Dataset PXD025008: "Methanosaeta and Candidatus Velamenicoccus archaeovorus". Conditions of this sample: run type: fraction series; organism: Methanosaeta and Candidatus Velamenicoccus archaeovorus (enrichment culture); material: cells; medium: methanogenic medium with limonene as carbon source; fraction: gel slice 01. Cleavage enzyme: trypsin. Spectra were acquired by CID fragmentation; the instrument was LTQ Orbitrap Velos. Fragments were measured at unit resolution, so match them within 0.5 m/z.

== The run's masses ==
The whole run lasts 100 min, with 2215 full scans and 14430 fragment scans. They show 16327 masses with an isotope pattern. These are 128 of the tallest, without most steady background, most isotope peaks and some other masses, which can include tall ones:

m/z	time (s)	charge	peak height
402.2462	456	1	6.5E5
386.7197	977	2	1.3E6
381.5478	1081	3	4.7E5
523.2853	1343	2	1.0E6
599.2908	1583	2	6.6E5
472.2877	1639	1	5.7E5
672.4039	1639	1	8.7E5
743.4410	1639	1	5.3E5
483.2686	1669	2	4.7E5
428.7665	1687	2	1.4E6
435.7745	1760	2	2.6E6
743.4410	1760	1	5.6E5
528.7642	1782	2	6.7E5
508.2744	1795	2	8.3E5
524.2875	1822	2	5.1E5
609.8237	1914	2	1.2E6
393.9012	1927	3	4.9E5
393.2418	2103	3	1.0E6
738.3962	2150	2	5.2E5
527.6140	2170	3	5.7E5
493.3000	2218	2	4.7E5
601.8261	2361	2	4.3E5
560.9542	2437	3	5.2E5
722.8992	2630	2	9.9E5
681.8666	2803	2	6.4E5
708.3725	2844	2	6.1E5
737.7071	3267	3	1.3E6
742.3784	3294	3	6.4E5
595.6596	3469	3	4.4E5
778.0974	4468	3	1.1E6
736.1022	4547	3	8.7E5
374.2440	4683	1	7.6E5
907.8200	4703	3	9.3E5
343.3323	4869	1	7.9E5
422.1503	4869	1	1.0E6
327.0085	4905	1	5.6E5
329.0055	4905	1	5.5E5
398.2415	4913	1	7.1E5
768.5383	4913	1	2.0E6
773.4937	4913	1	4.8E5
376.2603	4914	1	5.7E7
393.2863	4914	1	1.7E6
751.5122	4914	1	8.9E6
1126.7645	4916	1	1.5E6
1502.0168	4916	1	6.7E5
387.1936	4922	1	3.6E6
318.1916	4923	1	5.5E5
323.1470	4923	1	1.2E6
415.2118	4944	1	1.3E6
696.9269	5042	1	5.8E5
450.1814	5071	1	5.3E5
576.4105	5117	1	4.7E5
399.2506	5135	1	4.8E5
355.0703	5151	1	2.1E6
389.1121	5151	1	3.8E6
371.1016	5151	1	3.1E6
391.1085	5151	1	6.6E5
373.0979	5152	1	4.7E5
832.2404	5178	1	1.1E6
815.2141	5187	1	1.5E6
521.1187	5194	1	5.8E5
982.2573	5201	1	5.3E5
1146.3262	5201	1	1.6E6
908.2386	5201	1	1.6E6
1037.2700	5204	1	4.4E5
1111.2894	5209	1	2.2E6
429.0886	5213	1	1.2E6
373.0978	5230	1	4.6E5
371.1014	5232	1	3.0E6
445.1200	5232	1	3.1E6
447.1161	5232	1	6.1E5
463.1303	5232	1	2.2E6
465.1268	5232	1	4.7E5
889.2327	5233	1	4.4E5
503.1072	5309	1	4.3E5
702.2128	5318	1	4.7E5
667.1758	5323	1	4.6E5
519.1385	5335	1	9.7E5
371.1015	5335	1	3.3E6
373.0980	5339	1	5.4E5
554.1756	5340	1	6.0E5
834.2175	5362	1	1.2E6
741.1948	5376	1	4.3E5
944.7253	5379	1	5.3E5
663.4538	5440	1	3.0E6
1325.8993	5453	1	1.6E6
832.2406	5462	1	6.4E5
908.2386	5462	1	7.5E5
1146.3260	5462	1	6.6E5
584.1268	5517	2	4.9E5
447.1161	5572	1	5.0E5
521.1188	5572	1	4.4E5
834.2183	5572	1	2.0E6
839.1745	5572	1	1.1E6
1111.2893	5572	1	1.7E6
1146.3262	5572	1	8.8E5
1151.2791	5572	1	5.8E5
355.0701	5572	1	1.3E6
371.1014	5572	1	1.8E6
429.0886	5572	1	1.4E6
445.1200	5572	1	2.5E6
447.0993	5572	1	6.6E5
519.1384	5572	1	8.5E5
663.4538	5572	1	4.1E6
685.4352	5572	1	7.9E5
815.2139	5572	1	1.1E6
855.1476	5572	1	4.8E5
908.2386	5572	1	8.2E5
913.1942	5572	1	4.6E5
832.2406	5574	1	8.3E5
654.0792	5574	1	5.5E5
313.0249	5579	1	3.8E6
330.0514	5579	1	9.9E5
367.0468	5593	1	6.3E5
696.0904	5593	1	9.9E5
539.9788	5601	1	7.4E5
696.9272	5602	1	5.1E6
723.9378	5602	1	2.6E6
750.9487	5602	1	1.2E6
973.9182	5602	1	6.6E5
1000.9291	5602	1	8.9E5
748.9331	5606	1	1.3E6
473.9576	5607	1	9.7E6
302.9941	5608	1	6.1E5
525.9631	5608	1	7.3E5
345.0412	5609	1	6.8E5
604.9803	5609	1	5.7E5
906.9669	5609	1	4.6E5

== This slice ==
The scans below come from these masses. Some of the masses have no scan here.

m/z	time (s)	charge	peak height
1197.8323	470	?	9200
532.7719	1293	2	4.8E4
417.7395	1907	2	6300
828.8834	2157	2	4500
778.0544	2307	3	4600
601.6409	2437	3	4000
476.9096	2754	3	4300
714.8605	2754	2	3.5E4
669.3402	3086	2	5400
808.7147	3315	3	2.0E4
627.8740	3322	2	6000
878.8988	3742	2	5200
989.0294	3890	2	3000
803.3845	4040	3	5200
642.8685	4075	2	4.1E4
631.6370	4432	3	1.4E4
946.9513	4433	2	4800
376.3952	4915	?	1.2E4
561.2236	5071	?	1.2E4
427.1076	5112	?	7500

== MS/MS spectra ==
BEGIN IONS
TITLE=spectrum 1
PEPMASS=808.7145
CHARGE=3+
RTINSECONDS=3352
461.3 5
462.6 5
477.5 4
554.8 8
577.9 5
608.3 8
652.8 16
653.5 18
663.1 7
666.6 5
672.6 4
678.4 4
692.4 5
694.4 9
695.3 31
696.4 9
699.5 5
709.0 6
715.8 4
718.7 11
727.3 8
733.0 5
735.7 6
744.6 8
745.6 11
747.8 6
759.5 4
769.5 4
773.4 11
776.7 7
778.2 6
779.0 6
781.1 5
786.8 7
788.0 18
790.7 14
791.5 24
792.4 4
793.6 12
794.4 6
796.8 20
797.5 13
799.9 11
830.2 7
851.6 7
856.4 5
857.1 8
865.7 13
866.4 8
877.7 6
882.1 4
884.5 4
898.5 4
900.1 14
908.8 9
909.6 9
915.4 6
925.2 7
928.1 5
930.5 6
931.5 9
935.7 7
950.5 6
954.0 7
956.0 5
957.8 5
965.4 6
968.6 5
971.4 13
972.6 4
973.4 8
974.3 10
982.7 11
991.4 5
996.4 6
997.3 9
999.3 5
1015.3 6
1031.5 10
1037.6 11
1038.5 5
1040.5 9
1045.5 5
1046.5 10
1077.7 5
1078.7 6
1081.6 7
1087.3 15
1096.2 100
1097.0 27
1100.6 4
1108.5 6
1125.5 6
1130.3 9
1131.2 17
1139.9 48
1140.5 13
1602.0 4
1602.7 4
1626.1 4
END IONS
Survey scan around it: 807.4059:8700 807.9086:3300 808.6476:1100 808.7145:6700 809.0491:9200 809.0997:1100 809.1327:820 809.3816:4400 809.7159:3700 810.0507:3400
Top candidate: KQYEDLM[Oxidation]LATDEYLSM[Oxidation]QVSK
Confidence: 0.99
Close rivals: n/a
Ions assigned: b18 2+ 1096.2, b19 2+ 1139.9, y6 695.3, b15-H2O 2+ 900.1, y8 971.4, b14 2+ 865.7, b13-H2O 2+ 799.9, b8 1037.6, b16 2+ 982.7, b17 2+ 1046.5, y6 isotope 696.4, b15 2+ 908.8, y12 2+ 694.4, b16-H2O 2+ 973.4, b9 2+ 554.8, b12 2+ 727.3, y5 or y10 2+ 608.3, b9 1108.5, y4 461.3, b8 isotope 1038.5, y9 1100.6, y8 isotope 972.6

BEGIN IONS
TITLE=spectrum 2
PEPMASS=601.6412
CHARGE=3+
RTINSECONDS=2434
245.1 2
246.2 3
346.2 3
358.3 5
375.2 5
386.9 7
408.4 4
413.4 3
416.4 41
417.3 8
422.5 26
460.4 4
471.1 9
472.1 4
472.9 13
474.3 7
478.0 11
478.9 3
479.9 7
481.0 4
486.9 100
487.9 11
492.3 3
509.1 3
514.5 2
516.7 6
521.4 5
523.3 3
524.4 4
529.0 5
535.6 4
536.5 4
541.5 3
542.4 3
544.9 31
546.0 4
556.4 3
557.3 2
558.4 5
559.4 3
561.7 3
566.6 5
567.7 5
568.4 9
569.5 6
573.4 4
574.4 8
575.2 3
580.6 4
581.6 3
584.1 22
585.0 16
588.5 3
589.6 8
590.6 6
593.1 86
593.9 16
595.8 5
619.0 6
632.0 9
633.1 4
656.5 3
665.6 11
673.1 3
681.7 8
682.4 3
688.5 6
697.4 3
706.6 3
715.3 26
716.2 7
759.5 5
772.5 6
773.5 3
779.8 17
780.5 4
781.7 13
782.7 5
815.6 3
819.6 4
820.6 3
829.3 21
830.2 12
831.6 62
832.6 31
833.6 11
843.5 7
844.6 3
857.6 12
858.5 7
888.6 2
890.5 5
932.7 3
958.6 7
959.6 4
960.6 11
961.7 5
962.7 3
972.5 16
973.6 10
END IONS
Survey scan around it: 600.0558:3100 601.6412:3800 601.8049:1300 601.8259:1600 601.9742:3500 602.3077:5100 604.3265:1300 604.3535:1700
Top candidate: ARDPGAFGAEPM[Oxidation]IVEVK
Confidence: 0.99
Close rivals: n/a
Ions assigned: b10 2+ 486.9, y7 831.6, y7 2+ 416.4, y7 isotope 832.6, y10 2+ 544.9, b7 or b14 2+ 715.3, b9 2+ 422.5, b16 2+ 829.3, b10 972.5, y16-H2O 2+ 857.6, y8 960.6, b10-H2O 2+ 478.0, b13 2+ 665.6, b10 isotope 973.6, b6 568.4, b9 843.5, y4 474.3, b8 772.5, y8 isotope 961.7, y3 375.2, b8 isotope 773.5, b9 isotope 844.6, y2 246.2

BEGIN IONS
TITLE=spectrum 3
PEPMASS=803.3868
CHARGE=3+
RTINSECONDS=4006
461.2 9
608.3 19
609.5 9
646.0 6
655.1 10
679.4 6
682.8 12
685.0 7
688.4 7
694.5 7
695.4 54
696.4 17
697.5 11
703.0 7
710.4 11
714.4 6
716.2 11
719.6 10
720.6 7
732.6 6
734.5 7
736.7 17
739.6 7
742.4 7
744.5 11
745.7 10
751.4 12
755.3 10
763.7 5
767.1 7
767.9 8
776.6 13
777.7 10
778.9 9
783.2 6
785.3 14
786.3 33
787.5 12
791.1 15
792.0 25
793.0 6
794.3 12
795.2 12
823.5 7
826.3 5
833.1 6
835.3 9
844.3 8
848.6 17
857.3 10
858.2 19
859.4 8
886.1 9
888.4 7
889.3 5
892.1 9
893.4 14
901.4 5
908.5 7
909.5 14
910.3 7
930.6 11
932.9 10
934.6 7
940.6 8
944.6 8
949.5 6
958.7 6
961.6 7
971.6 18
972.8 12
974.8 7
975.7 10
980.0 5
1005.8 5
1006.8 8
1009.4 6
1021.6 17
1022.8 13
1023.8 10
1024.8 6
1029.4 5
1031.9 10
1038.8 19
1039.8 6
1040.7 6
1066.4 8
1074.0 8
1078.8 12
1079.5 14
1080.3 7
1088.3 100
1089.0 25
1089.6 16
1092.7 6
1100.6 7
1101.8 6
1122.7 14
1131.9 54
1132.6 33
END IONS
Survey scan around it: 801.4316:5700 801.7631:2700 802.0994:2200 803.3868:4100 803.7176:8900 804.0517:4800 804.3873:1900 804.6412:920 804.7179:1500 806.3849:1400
Compared with scan 1, this peptide measures about 15.98 Da lighter. Recurring here: scan 1's y4, y6, y8, y9 and y12 2+. Moved by the same mass, divided by the ion's charge: that scan's b8 to 1021.6, b9 to 1092.7, b12 2+ to 719.6, b17 2+ to 1038.8, b18 2+ to 1088.3.
Top candidate: KQYEDLMLATDEYLSM[Oxidation]QVSK
Confidence: 0.90
Close rivals: n/a
Ions assigned: b18 2+ 1088.3, y6 695.4, b19 2+ 1131.9, y5 or y10 2+ 608.3, b17 2+ 1038.8, y8 971.6, y6 isotope 696.4, b8 1021.6, y16 2+ 930.6, b11 2+ 655.1, b12 2+ 719.6, y4 461.2, b7 908.5, y9 1100.6, y12 2+ 694.5, b9 1092.7

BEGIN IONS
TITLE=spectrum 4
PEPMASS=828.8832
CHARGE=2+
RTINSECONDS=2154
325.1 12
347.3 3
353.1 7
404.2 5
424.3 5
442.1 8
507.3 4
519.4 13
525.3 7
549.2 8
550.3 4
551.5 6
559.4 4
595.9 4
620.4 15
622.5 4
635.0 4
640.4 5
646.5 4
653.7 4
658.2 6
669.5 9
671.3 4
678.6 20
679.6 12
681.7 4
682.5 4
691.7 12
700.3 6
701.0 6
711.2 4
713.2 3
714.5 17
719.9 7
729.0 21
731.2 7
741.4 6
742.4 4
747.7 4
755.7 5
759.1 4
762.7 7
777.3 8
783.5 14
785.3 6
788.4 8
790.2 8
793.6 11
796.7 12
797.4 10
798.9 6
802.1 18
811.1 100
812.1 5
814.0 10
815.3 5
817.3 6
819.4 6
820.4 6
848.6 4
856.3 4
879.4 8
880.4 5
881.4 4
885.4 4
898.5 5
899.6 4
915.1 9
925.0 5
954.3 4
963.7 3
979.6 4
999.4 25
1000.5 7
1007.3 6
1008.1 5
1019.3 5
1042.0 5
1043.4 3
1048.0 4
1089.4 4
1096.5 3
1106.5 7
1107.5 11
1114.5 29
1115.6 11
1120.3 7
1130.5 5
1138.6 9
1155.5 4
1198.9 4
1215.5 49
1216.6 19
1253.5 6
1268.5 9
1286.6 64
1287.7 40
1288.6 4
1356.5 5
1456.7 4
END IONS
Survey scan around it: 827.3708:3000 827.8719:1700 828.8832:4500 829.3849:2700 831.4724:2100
Top candidate: EAGIATDTDYTDGSLK
Confidence: 0.99
Close rivals: n/a
Ions assigned: y12 1286.6, y11 1215.5, y12 isotope 1287.7, y10 1114.5, y9 999.4, y14 2+ 729.0, y11 isotope 1216.6, y6 620.4, y7 783.5, y5 519.4, y10 isotope 1115.6, y12-H2O 1268.5, b11 1138.6, b5 442.1, b4-H2O 353.1, b6-H2O 525.3, y9 isotope 1000.5, b8-H2O 741.4, b7 658.2, b12 1253.5, b5-H2O 424.3, y4 404.2, b7-H2O 640.4, y8 898.5, y14 1456.7, b9-H2O 856.3, y10-H2O 1096.5, y3 347.3

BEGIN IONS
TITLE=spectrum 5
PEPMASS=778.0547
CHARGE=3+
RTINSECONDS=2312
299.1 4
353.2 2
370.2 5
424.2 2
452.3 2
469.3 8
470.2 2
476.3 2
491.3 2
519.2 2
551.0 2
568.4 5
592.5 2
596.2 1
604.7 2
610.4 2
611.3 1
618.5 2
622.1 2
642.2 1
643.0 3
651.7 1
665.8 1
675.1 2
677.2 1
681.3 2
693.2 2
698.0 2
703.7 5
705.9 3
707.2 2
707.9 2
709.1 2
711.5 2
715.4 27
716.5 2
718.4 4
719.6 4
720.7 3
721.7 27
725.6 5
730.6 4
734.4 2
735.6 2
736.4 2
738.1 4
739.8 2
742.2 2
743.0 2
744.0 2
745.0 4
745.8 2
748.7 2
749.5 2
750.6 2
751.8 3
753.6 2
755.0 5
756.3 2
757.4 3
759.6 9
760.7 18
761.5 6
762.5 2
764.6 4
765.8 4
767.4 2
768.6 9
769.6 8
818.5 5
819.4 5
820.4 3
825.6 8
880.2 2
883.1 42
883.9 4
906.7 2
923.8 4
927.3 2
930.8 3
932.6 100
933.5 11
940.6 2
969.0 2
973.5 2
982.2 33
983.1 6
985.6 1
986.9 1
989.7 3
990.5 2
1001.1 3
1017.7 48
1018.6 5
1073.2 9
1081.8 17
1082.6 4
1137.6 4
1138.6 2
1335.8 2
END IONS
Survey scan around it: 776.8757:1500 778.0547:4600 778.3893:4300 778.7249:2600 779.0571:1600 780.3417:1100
Top candidate: AVQAVVDEDGSVDTDNITVEKK
Confidence: 0.90
Close rivals: n/a
Ions assigned: y17 2+ 932.6, y19 2+ 1017.7, y16 2+ 883.1, y18 2+ 982.2, y20-H2O 3+ 715.4, y20 3+ 721.7, y14 2+ 760.7, y20 2+ 1081.8, y15 2+ 825.6, b5 469.3, b6 568.4, b4 370.2, b3 299.1, y12 2+ 675.1, b5 isotope 470.2, b5-NH3 452.3

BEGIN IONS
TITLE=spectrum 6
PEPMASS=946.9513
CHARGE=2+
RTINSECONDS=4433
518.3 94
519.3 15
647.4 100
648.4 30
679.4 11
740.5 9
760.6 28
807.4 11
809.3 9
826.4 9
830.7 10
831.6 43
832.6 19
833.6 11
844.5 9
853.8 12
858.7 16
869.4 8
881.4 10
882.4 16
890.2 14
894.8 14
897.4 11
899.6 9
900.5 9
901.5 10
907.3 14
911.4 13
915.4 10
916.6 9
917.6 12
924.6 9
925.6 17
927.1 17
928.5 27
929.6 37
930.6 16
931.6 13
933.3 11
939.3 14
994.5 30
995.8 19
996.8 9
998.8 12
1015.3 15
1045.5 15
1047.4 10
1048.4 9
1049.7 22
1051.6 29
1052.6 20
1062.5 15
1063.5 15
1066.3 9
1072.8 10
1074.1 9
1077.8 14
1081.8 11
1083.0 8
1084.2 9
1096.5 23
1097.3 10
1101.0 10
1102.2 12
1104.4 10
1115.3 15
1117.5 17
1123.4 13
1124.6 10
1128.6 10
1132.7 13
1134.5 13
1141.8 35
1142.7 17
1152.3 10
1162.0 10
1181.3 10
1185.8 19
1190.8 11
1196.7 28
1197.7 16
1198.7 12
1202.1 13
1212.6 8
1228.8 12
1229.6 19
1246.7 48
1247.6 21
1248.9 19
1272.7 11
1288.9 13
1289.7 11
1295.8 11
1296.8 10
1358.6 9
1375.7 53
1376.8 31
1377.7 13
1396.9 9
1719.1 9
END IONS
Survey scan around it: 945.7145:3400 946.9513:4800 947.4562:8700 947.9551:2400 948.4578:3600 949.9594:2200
Top candidate: M[Oxidation]NQQSFFYAIEPFVR
Confidence: 0.99
Close rivals: n/a
Ions assigned: y5 647.4, b4 or y4 518.3, y11 or b11 1375.7, b10 1246.7, y7 831.6, y9 1141.8, y5 isotope 648.4, y8 994.5, y6 760.6, b10 isotope 1247.6, y7 isotope 832.6, b10-NH3 1229.6, y9 isotope 1142.7, b8 1062.5, b8-NH3 1045.5, y10 1288.9, y10 isotope 1289.7, b7-H2O 881.4, b11-NH3 1358.6, b7 899.6

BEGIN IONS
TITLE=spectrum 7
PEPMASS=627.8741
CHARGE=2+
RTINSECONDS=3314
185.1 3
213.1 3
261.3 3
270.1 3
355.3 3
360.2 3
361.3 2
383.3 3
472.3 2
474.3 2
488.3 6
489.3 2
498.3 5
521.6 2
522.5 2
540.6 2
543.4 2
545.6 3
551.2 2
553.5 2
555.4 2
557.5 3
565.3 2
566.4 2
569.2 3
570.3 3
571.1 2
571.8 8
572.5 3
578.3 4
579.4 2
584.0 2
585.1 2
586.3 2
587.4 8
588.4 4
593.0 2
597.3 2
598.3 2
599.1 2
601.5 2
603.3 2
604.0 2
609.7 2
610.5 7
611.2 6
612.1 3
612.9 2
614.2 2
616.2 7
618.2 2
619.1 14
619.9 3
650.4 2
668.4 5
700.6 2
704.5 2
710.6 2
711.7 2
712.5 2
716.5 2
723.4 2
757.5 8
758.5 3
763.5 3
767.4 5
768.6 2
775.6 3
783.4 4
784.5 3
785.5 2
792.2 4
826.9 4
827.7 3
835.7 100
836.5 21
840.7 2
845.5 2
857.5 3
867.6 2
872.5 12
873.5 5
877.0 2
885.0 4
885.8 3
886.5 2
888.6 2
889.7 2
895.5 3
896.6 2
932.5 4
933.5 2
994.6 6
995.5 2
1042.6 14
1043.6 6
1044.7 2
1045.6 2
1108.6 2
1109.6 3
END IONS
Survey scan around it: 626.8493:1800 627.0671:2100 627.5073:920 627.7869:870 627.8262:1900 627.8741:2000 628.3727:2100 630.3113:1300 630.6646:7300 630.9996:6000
Top candidate: VLGLDGIVQVNK
Confidence: 0.99
Close rivals: n/a
Ions assigned: parent-H2O 2+ 619.1, y10 1042.6, y8 872.5, y5 587.4, y7 757.5, y4 488.3, y10 isotope 1043.6, b10 994.6, b5 498.3, y8 isotope 873.5, b7 668.4, y5 isotope 588.4, b9 895.5, b4 383.3, y3 360.2, y2 261.3, y7 isotope 758.5, a2 185.1, a4 355.3, b9 isotope 896.6, b11 1108.6, b10 isotope 995.5, b6 555.4, y4 isotope 489.3

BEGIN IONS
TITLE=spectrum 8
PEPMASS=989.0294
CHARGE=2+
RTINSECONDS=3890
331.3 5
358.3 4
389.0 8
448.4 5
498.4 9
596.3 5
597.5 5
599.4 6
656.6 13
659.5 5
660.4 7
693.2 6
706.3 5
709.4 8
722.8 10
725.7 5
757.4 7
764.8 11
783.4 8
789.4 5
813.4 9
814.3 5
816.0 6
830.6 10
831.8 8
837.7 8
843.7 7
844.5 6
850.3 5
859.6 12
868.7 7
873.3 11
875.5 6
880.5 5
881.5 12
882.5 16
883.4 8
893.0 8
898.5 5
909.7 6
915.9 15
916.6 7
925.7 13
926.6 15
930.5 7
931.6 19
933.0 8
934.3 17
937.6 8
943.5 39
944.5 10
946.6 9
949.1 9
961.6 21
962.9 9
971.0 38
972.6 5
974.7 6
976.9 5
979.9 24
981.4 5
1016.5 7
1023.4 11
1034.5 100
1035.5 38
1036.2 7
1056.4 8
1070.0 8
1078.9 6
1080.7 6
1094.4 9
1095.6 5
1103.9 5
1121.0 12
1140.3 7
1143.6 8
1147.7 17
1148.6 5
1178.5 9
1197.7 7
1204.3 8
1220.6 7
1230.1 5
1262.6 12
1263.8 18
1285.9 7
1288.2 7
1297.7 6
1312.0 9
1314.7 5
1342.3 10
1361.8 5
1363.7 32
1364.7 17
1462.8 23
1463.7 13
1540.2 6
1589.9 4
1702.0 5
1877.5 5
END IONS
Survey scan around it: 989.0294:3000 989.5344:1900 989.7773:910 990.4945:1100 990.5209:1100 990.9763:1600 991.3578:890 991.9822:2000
Top candidate: TNSLVVTDIPSQFSVIEK
Confidence: 0.99
Close rivals: n/a
Ions assigned: y9 1034.5, b9 943.5, y9 isotope 1035.5, y12 1363.7, parent-H2O 2+ 979.9, y13 1462.8, y12 isotope 1364.7, y10 1147.7, y13 isotope 1463.7, y11 1262.6, y16 2+ 881.5, b9 isotope 944.5, b8 830.6, b8-NH3 813.4, y8 937.6, y9-H2O 1016.5, b6-H2O 596.3, y10 isotope 1148.6, b16 1702.0, b8-NH3 isotope 814.3

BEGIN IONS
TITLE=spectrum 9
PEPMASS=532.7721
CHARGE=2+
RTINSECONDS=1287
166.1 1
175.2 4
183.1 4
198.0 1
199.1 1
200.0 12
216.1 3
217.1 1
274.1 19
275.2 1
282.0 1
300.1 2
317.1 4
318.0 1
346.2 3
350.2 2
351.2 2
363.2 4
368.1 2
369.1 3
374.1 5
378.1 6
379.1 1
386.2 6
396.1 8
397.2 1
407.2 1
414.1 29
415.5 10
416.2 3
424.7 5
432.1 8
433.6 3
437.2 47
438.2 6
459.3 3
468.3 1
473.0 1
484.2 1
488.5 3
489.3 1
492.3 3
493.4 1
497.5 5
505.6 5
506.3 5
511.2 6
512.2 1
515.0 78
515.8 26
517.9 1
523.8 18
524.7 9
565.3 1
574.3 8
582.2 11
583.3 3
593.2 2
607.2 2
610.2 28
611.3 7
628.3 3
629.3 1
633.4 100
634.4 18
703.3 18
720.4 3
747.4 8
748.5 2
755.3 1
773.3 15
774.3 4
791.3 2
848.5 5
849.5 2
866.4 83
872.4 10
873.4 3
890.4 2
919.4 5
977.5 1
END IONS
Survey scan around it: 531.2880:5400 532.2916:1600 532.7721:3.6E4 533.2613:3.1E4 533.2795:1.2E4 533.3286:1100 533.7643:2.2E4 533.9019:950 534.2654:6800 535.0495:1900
Top candidate: ESTNPVYVR
Confidence: 0.99
Close rivals: n/a
Ions assigned: y5 633.4, y3 437.2, b4-H2O 414.1, b6-H2O 610.2, y2 274.1, y5 isotope 634.4, parent-H2O 2+ 523.8, b7-H2O 773.3, b2-NH3 200.0, b8-H2O 872.4, y6 747.4, b4 432.1, y3 isotope 438.2, b5-H2O 511.2, y7 2+ 424.7, y7 848.5, y5 2+ 317.1, y1 175.2, b6 628.3, b7 791.3, b3-H2O 300.1, y6 isotope 748.5, b8 890.4, y7 isotope 849.5, b6 isotope 629.3

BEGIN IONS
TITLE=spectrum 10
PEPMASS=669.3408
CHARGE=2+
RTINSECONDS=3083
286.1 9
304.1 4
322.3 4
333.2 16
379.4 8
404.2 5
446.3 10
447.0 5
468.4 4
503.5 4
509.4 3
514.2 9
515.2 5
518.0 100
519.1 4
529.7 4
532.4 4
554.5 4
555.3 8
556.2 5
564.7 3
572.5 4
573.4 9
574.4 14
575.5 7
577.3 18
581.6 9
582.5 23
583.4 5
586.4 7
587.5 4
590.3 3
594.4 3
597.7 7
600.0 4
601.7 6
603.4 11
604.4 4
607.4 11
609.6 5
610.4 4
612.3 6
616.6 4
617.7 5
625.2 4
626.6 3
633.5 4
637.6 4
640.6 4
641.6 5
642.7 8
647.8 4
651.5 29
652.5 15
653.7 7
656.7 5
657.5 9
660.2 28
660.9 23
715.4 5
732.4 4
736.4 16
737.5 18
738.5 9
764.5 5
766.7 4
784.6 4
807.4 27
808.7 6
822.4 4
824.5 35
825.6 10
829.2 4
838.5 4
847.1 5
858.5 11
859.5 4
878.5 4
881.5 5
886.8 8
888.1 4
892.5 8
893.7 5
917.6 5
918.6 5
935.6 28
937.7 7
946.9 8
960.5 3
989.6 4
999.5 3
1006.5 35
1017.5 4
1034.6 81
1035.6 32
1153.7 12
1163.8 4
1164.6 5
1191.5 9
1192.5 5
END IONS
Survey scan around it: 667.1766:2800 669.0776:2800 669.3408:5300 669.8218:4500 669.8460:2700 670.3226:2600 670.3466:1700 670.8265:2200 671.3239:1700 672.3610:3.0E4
Top candidate: SSEPLSYQWLK
Confidence: 0.99
Close rivals: n/a
Ions assigned: y8 2+ 518.0, y8 1034.6, y6 824.5, y8 isotope 1035.6, parent-H2O 2+ 660.2, y6-NH3 807.4, y9 2+ 582.5, y5 737.5, a7 736.4, y4 574.4, y3 446.3, y6 isotope 825.6, b5 514.2, b10 1191.5, y5 isotope 738.5, b3-H2O 286.1, a6 or y9-H2O 2+ 573.4, b8 892.5, y7 937.7, b10 isotope 1192.5, b7 764.5, b3 304.1

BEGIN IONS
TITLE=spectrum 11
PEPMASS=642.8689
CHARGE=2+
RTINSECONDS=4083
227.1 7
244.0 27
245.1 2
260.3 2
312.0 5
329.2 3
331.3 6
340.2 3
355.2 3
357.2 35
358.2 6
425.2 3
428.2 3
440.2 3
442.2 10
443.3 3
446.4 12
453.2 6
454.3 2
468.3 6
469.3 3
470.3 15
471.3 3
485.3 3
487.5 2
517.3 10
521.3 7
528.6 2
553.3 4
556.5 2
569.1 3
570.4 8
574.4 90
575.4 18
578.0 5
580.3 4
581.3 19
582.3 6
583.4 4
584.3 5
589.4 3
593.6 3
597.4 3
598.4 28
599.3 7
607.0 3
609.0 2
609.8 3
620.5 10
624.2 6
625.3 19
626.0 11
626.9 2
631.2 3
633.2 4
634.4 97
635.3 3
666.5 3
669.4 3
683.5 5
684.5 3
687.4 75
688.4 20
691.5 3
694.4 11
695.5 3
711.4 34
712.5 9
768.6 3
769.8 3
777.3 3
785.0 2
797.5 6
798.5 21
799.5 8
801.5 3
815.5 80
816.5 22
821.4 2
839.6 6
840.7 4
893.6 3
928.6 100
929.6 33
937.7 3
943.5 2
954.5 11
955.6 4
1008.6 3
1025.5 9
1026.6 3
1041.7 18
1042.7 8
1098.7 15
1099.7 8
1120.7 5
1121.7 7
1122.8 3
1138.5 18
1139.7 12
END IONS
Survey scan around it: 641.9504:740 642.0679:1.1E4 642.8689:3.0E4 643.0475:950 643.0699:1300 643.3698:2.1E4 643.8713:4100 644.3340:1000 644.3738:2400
Top candidate: WGILQLGADAIK
Confidence: 0.98
Close rivals: n/a
Ions assigned: y9 928.6, y6 574.4, y8 815.5, y7 687.4, b3 357.2, b6 711.4, y9 isotope 929.6, b5 598.4, b2 244.0, y8 isotope 816.5, y8-NH3 798.5, y7 isotope 688.4, b5-NH3 581.3, b11 1138.5, y6 isotope 575.4, y10 1041.7, y11 1098.7, b4 470.3, b11 isotope 1139.7, y4 446.4, b6-NH3 694.4, b9 954.5, y5 517.3, a4 442.2, b6 isotope 712.5, b10 1025.5, a5 570.4, y8-NH3 isotope 799.5, y10 isotope 1042.7, y11 isotope 1099.7, b5 isotope 599.3, b11-NH3 1121.7, y8-H2O 797.5, b8 839.6, b5-NH3 isotope 582.3, y3 331.3, b3 isotope 358.2, a6 683.5, b11-H2O 1120.7, b8 isotope 840.7, b5-H2O 580.3, b9 isotope 955.6, b10-NH3 1008.6, y7-H2O 669.4, b4 isotope 471.3, b10 isotope 1026.6, y4-H2O 428.2, b11-NH3 isotope 1122.8, a3 329.2, b6-NH3 isotope 695.5, y2 260.3

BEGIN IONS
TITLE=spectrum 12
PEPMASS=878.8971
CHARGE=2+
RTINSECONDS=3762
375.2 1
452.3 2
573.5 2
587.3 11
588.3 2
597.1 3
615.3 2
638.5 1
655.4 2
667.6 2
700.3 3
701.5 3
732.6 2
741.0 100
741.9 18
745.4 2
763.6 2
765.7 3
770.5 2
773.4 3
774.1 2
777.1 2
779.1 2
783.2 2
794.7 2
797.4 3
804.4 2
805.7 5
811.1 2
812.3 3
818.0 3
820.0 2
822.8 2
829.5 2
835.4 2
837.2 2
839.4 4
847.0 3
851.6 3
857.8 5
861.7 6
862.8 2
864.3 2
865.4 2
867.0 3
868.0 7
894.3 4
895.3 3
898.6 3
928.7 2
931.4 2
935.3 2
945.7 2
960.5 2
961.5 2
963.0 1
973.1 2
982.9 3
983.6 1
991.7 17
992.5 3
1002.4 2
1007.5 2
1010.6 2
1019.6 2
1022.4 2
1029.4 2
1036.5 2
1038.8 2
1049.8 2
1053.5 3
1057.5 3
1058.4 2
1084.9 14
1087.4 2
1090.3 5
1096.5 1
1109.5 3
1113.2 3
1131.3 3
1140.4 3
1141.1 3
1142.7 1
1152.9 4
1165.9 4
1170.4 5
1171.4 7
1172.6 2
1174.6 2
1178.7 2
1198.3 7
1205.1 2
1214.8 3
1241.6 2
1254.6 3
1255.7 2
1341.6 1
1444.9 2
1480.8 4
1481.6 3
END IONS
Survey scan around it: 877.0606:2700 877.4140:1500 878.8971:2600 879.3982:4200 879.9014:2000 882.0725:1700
Top candidate: LYPEFM[Oxidation]MELPDAER
Confidence: 0.95
Close rivals: n/a
Ions assigned: y12 2+ 741.0, y5 587.3, b9 1170.4, y12 1480.8, y6 700.3, y10 1254.6, b8 1057.5, b6 797.4, y7-NH3 812.3, y7 829.5, b8 isotope 1058.4, y10 isotope 1255.7, y5 isotope 588.3

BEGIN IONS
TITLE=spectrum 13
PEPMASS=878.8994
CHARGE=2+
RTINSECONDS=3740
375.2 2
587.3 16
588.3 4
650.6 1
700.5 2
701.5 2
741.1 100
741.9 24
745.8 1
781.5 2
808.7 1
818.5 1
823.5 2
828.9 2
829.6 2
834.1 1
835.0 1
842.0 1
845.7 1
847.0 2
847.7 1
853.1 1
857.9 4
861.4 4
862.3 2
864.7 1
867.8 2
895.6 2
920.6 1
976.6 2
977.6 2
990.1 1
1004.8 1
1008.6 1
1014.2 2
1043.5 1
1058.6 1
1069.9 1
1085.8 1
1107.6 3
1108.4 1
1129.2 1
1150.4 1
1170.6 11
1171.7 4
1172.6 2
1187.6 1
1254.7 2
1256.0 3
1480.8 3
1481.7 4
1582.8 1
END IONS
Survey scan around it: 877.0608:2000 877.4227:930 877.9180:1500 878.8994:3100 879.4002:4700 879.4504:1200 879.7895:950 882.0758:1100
The same precursor as scan 12 and at about the same time. A modification may sit on another residue here, which would move the fragments between the two sites. Recurring here: scan 12's b9, y5, y6, y7, y12 and y12 2+.
Top candidate: LYPEFMM[Oxidation]ELPDAER
Confidence: 0.98
Close rivals: n/a
Ions assigned: y12 2+ 741.1, y5 587.3, b9 1170.6, y5 isotope 588.3, b9 isotope 1171.7, y9 1107.6, y12 1480.8, y8 976.6, y7 829.6, y6 700.5, b13 1582.8

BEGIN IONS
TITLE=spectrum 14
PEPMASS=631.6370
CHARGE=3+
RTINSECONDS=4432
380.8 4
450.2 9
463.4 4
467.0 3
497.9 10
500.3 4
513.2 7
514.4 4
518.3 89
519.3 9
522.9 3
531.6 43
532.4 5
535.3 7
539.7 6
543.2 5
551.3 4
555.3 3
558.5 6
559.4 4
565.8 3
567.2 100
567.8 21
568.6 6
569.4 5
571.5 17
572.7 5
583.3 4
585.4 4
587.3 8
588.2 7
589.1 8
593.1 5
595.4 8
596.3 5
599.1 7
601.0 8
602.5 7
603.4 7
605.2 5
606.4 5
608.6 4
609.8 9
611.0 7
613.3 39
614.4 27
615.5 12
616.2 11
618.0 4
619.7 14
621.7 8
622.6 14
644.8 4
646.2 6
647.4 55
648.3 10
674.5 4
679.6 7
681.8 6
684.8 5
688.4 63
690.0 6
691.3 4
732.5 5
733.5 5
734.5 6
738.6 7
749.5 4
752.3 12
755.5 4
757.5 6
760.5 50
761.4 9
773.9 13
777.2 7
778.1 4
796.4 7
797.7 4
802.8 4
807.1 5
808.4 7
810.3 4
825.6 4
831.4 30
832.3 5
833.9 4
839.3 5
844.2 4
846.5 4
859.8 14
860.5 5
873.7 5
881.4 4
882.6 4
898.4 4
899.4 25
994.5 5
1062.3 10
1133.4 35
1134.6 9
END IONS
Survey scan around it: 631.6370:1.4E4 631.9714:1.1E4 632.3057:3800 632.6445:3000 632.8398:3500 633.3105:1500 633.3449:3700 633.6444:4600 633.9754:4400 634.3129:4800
The same neutral mass as scan 6, in a different charge state and at about the same time. Shared peaks include that scan's b7, b8, y5, y6, y7 and y8.
Top candidate: M[Oxidation]NQQSFFYAIEPFVR
Confidence: 0.99
Close rivals: n/a
Ions assigned: b9 2+ 567.2, y4 518.3, b11 2+ or y11 2+ 688.4, y5 647.4, y6 760.5, b8 2+ 531.6, b9 1133.4, y7 831.4, b7 899.4, y9 2+ 571.5, b14 2+ 859.8, b6 752.3, b8 1062.3, y5 isotope 648.3, y8 2+ 497.9, b7 2+ 450.2, y6 isotope 761.4, b9 isotope 1134.6, y4 isotope 519.3, b5 605.2, y7 isotope 832.3, y8 994.5

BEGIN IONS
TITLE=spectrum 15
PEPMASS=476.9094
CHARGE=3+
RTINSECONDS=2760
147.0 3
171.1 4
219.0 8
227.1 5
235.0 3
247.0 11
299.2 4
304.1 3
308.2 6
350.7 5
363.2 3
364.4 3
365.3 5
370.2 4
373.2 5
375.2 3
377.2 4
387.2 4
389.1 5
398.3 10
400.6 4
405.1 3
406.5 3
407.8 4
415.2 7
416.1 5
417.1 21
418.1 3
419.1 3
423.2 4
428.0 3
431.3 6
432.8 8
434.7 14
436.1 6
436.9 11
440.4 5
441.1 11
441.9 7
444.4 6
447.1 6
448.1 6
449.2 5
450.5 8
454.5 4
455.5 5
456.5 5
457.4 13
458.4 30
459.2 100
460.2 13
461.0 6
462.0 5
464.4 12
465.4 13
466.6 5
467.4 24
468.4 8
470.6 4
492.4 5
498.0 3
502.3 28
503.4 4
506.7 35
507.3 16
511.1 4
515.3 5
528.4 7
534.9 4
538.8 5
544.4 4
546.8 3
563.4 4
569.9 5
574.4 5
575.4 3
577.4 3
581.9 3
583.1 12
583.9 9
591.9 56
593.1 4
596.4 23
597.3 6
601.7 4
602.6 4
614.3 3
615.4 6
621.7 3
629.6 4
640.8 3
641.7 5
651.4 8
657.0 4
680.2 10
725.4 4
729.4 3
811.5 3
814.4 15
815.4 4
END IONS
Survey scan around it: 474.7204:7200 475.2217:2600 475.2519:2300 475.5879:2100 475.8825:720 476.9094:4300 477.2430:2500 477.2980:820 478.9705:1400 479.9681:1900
Top candidate: DMGLPDANIQQVK
Confidence: 0.99
Close rivals: n/a
Ions assigned: y11 2+ 591.9, y9 2+ 506.7, y8 2+ 458.4, y4 502.3, b4 417.1, b8 814.4, b9 2+ 464.4, b2 247.0, a2 219.0, y5 615.4, b8 isotope 815.4, y4 isotope 503.4, y1 147.0, b4 isotope 418.1, y6 729.4, b3 304.1

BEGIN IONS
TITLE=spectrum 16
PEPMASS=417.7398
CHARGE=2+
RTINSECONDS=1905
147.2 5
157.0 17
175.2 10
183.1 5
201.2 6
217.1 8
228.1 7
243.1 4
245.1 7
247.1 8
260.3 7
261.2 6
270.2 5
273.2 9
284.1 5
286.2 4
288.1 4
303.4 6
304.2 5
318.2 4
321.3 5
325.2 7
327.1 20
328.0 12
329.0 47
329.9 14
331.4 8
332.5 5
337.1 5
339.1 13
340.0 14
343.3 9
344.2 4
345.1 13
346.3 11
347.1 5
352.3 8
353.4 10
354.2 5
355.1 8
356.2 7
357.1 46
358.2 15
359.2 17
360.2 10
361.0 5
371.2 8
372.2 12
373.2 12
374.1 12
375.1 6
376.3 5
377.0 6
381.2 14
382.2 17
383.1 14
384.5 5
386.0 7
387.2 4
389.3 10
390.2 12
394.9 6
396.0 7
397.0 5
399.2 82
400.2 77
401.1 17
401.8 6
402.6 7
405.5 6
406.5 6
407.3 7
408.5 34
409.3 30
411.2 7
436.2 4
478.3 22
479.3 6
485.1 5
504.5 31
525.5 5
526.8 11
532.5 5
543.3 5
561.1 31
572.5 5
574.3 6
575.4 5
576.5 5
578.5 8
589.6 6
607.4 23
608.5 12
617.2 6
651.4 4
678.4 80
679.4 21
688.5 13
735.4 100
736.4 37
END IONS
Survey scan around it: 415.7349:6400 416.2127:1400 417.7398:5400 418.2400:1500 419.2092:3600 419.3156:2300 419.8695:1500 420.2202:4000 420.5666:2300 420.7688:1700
Top candidate: no reliable match

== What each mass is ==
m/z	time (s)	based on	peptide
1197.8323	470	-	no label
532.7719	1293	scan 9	ESTNPVYVR
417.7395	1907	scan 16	no label
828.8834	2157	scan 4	EAGIATDTDYTDGSLK
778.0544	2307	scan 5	AVQAVVDEDGSVDTDNITVEKK
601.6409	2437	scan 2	ARDPGAFGAEPM[Oxidation]IVEVK
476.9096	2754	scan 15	DMGLPDANIQQVK
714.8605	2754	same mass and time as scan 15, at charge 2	DMGLPDANIQQVK
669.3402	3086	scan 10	SSEPLSYQWLK
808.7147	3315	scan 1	KQYEDLM[Oxidation]LATDEYLSM[Oxidation]QVSK
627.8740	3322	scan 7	VLGLDGIVQVNK
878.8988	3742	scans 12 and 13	LYPEFMM[Oxidation]ELPDAER
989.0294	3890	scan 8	TNSLVVTDIPSQFSVIEK
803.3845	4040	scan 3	KQYEDLMLATDEYLSM[Oxidation]QVSK
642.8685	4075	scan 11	WGILQLGADAIK
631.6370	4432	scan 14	M[Oxidation]NQQSFFYAIEPFVR
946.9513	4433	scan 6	M[Oxidation]NQQSFFYAIEPFVR
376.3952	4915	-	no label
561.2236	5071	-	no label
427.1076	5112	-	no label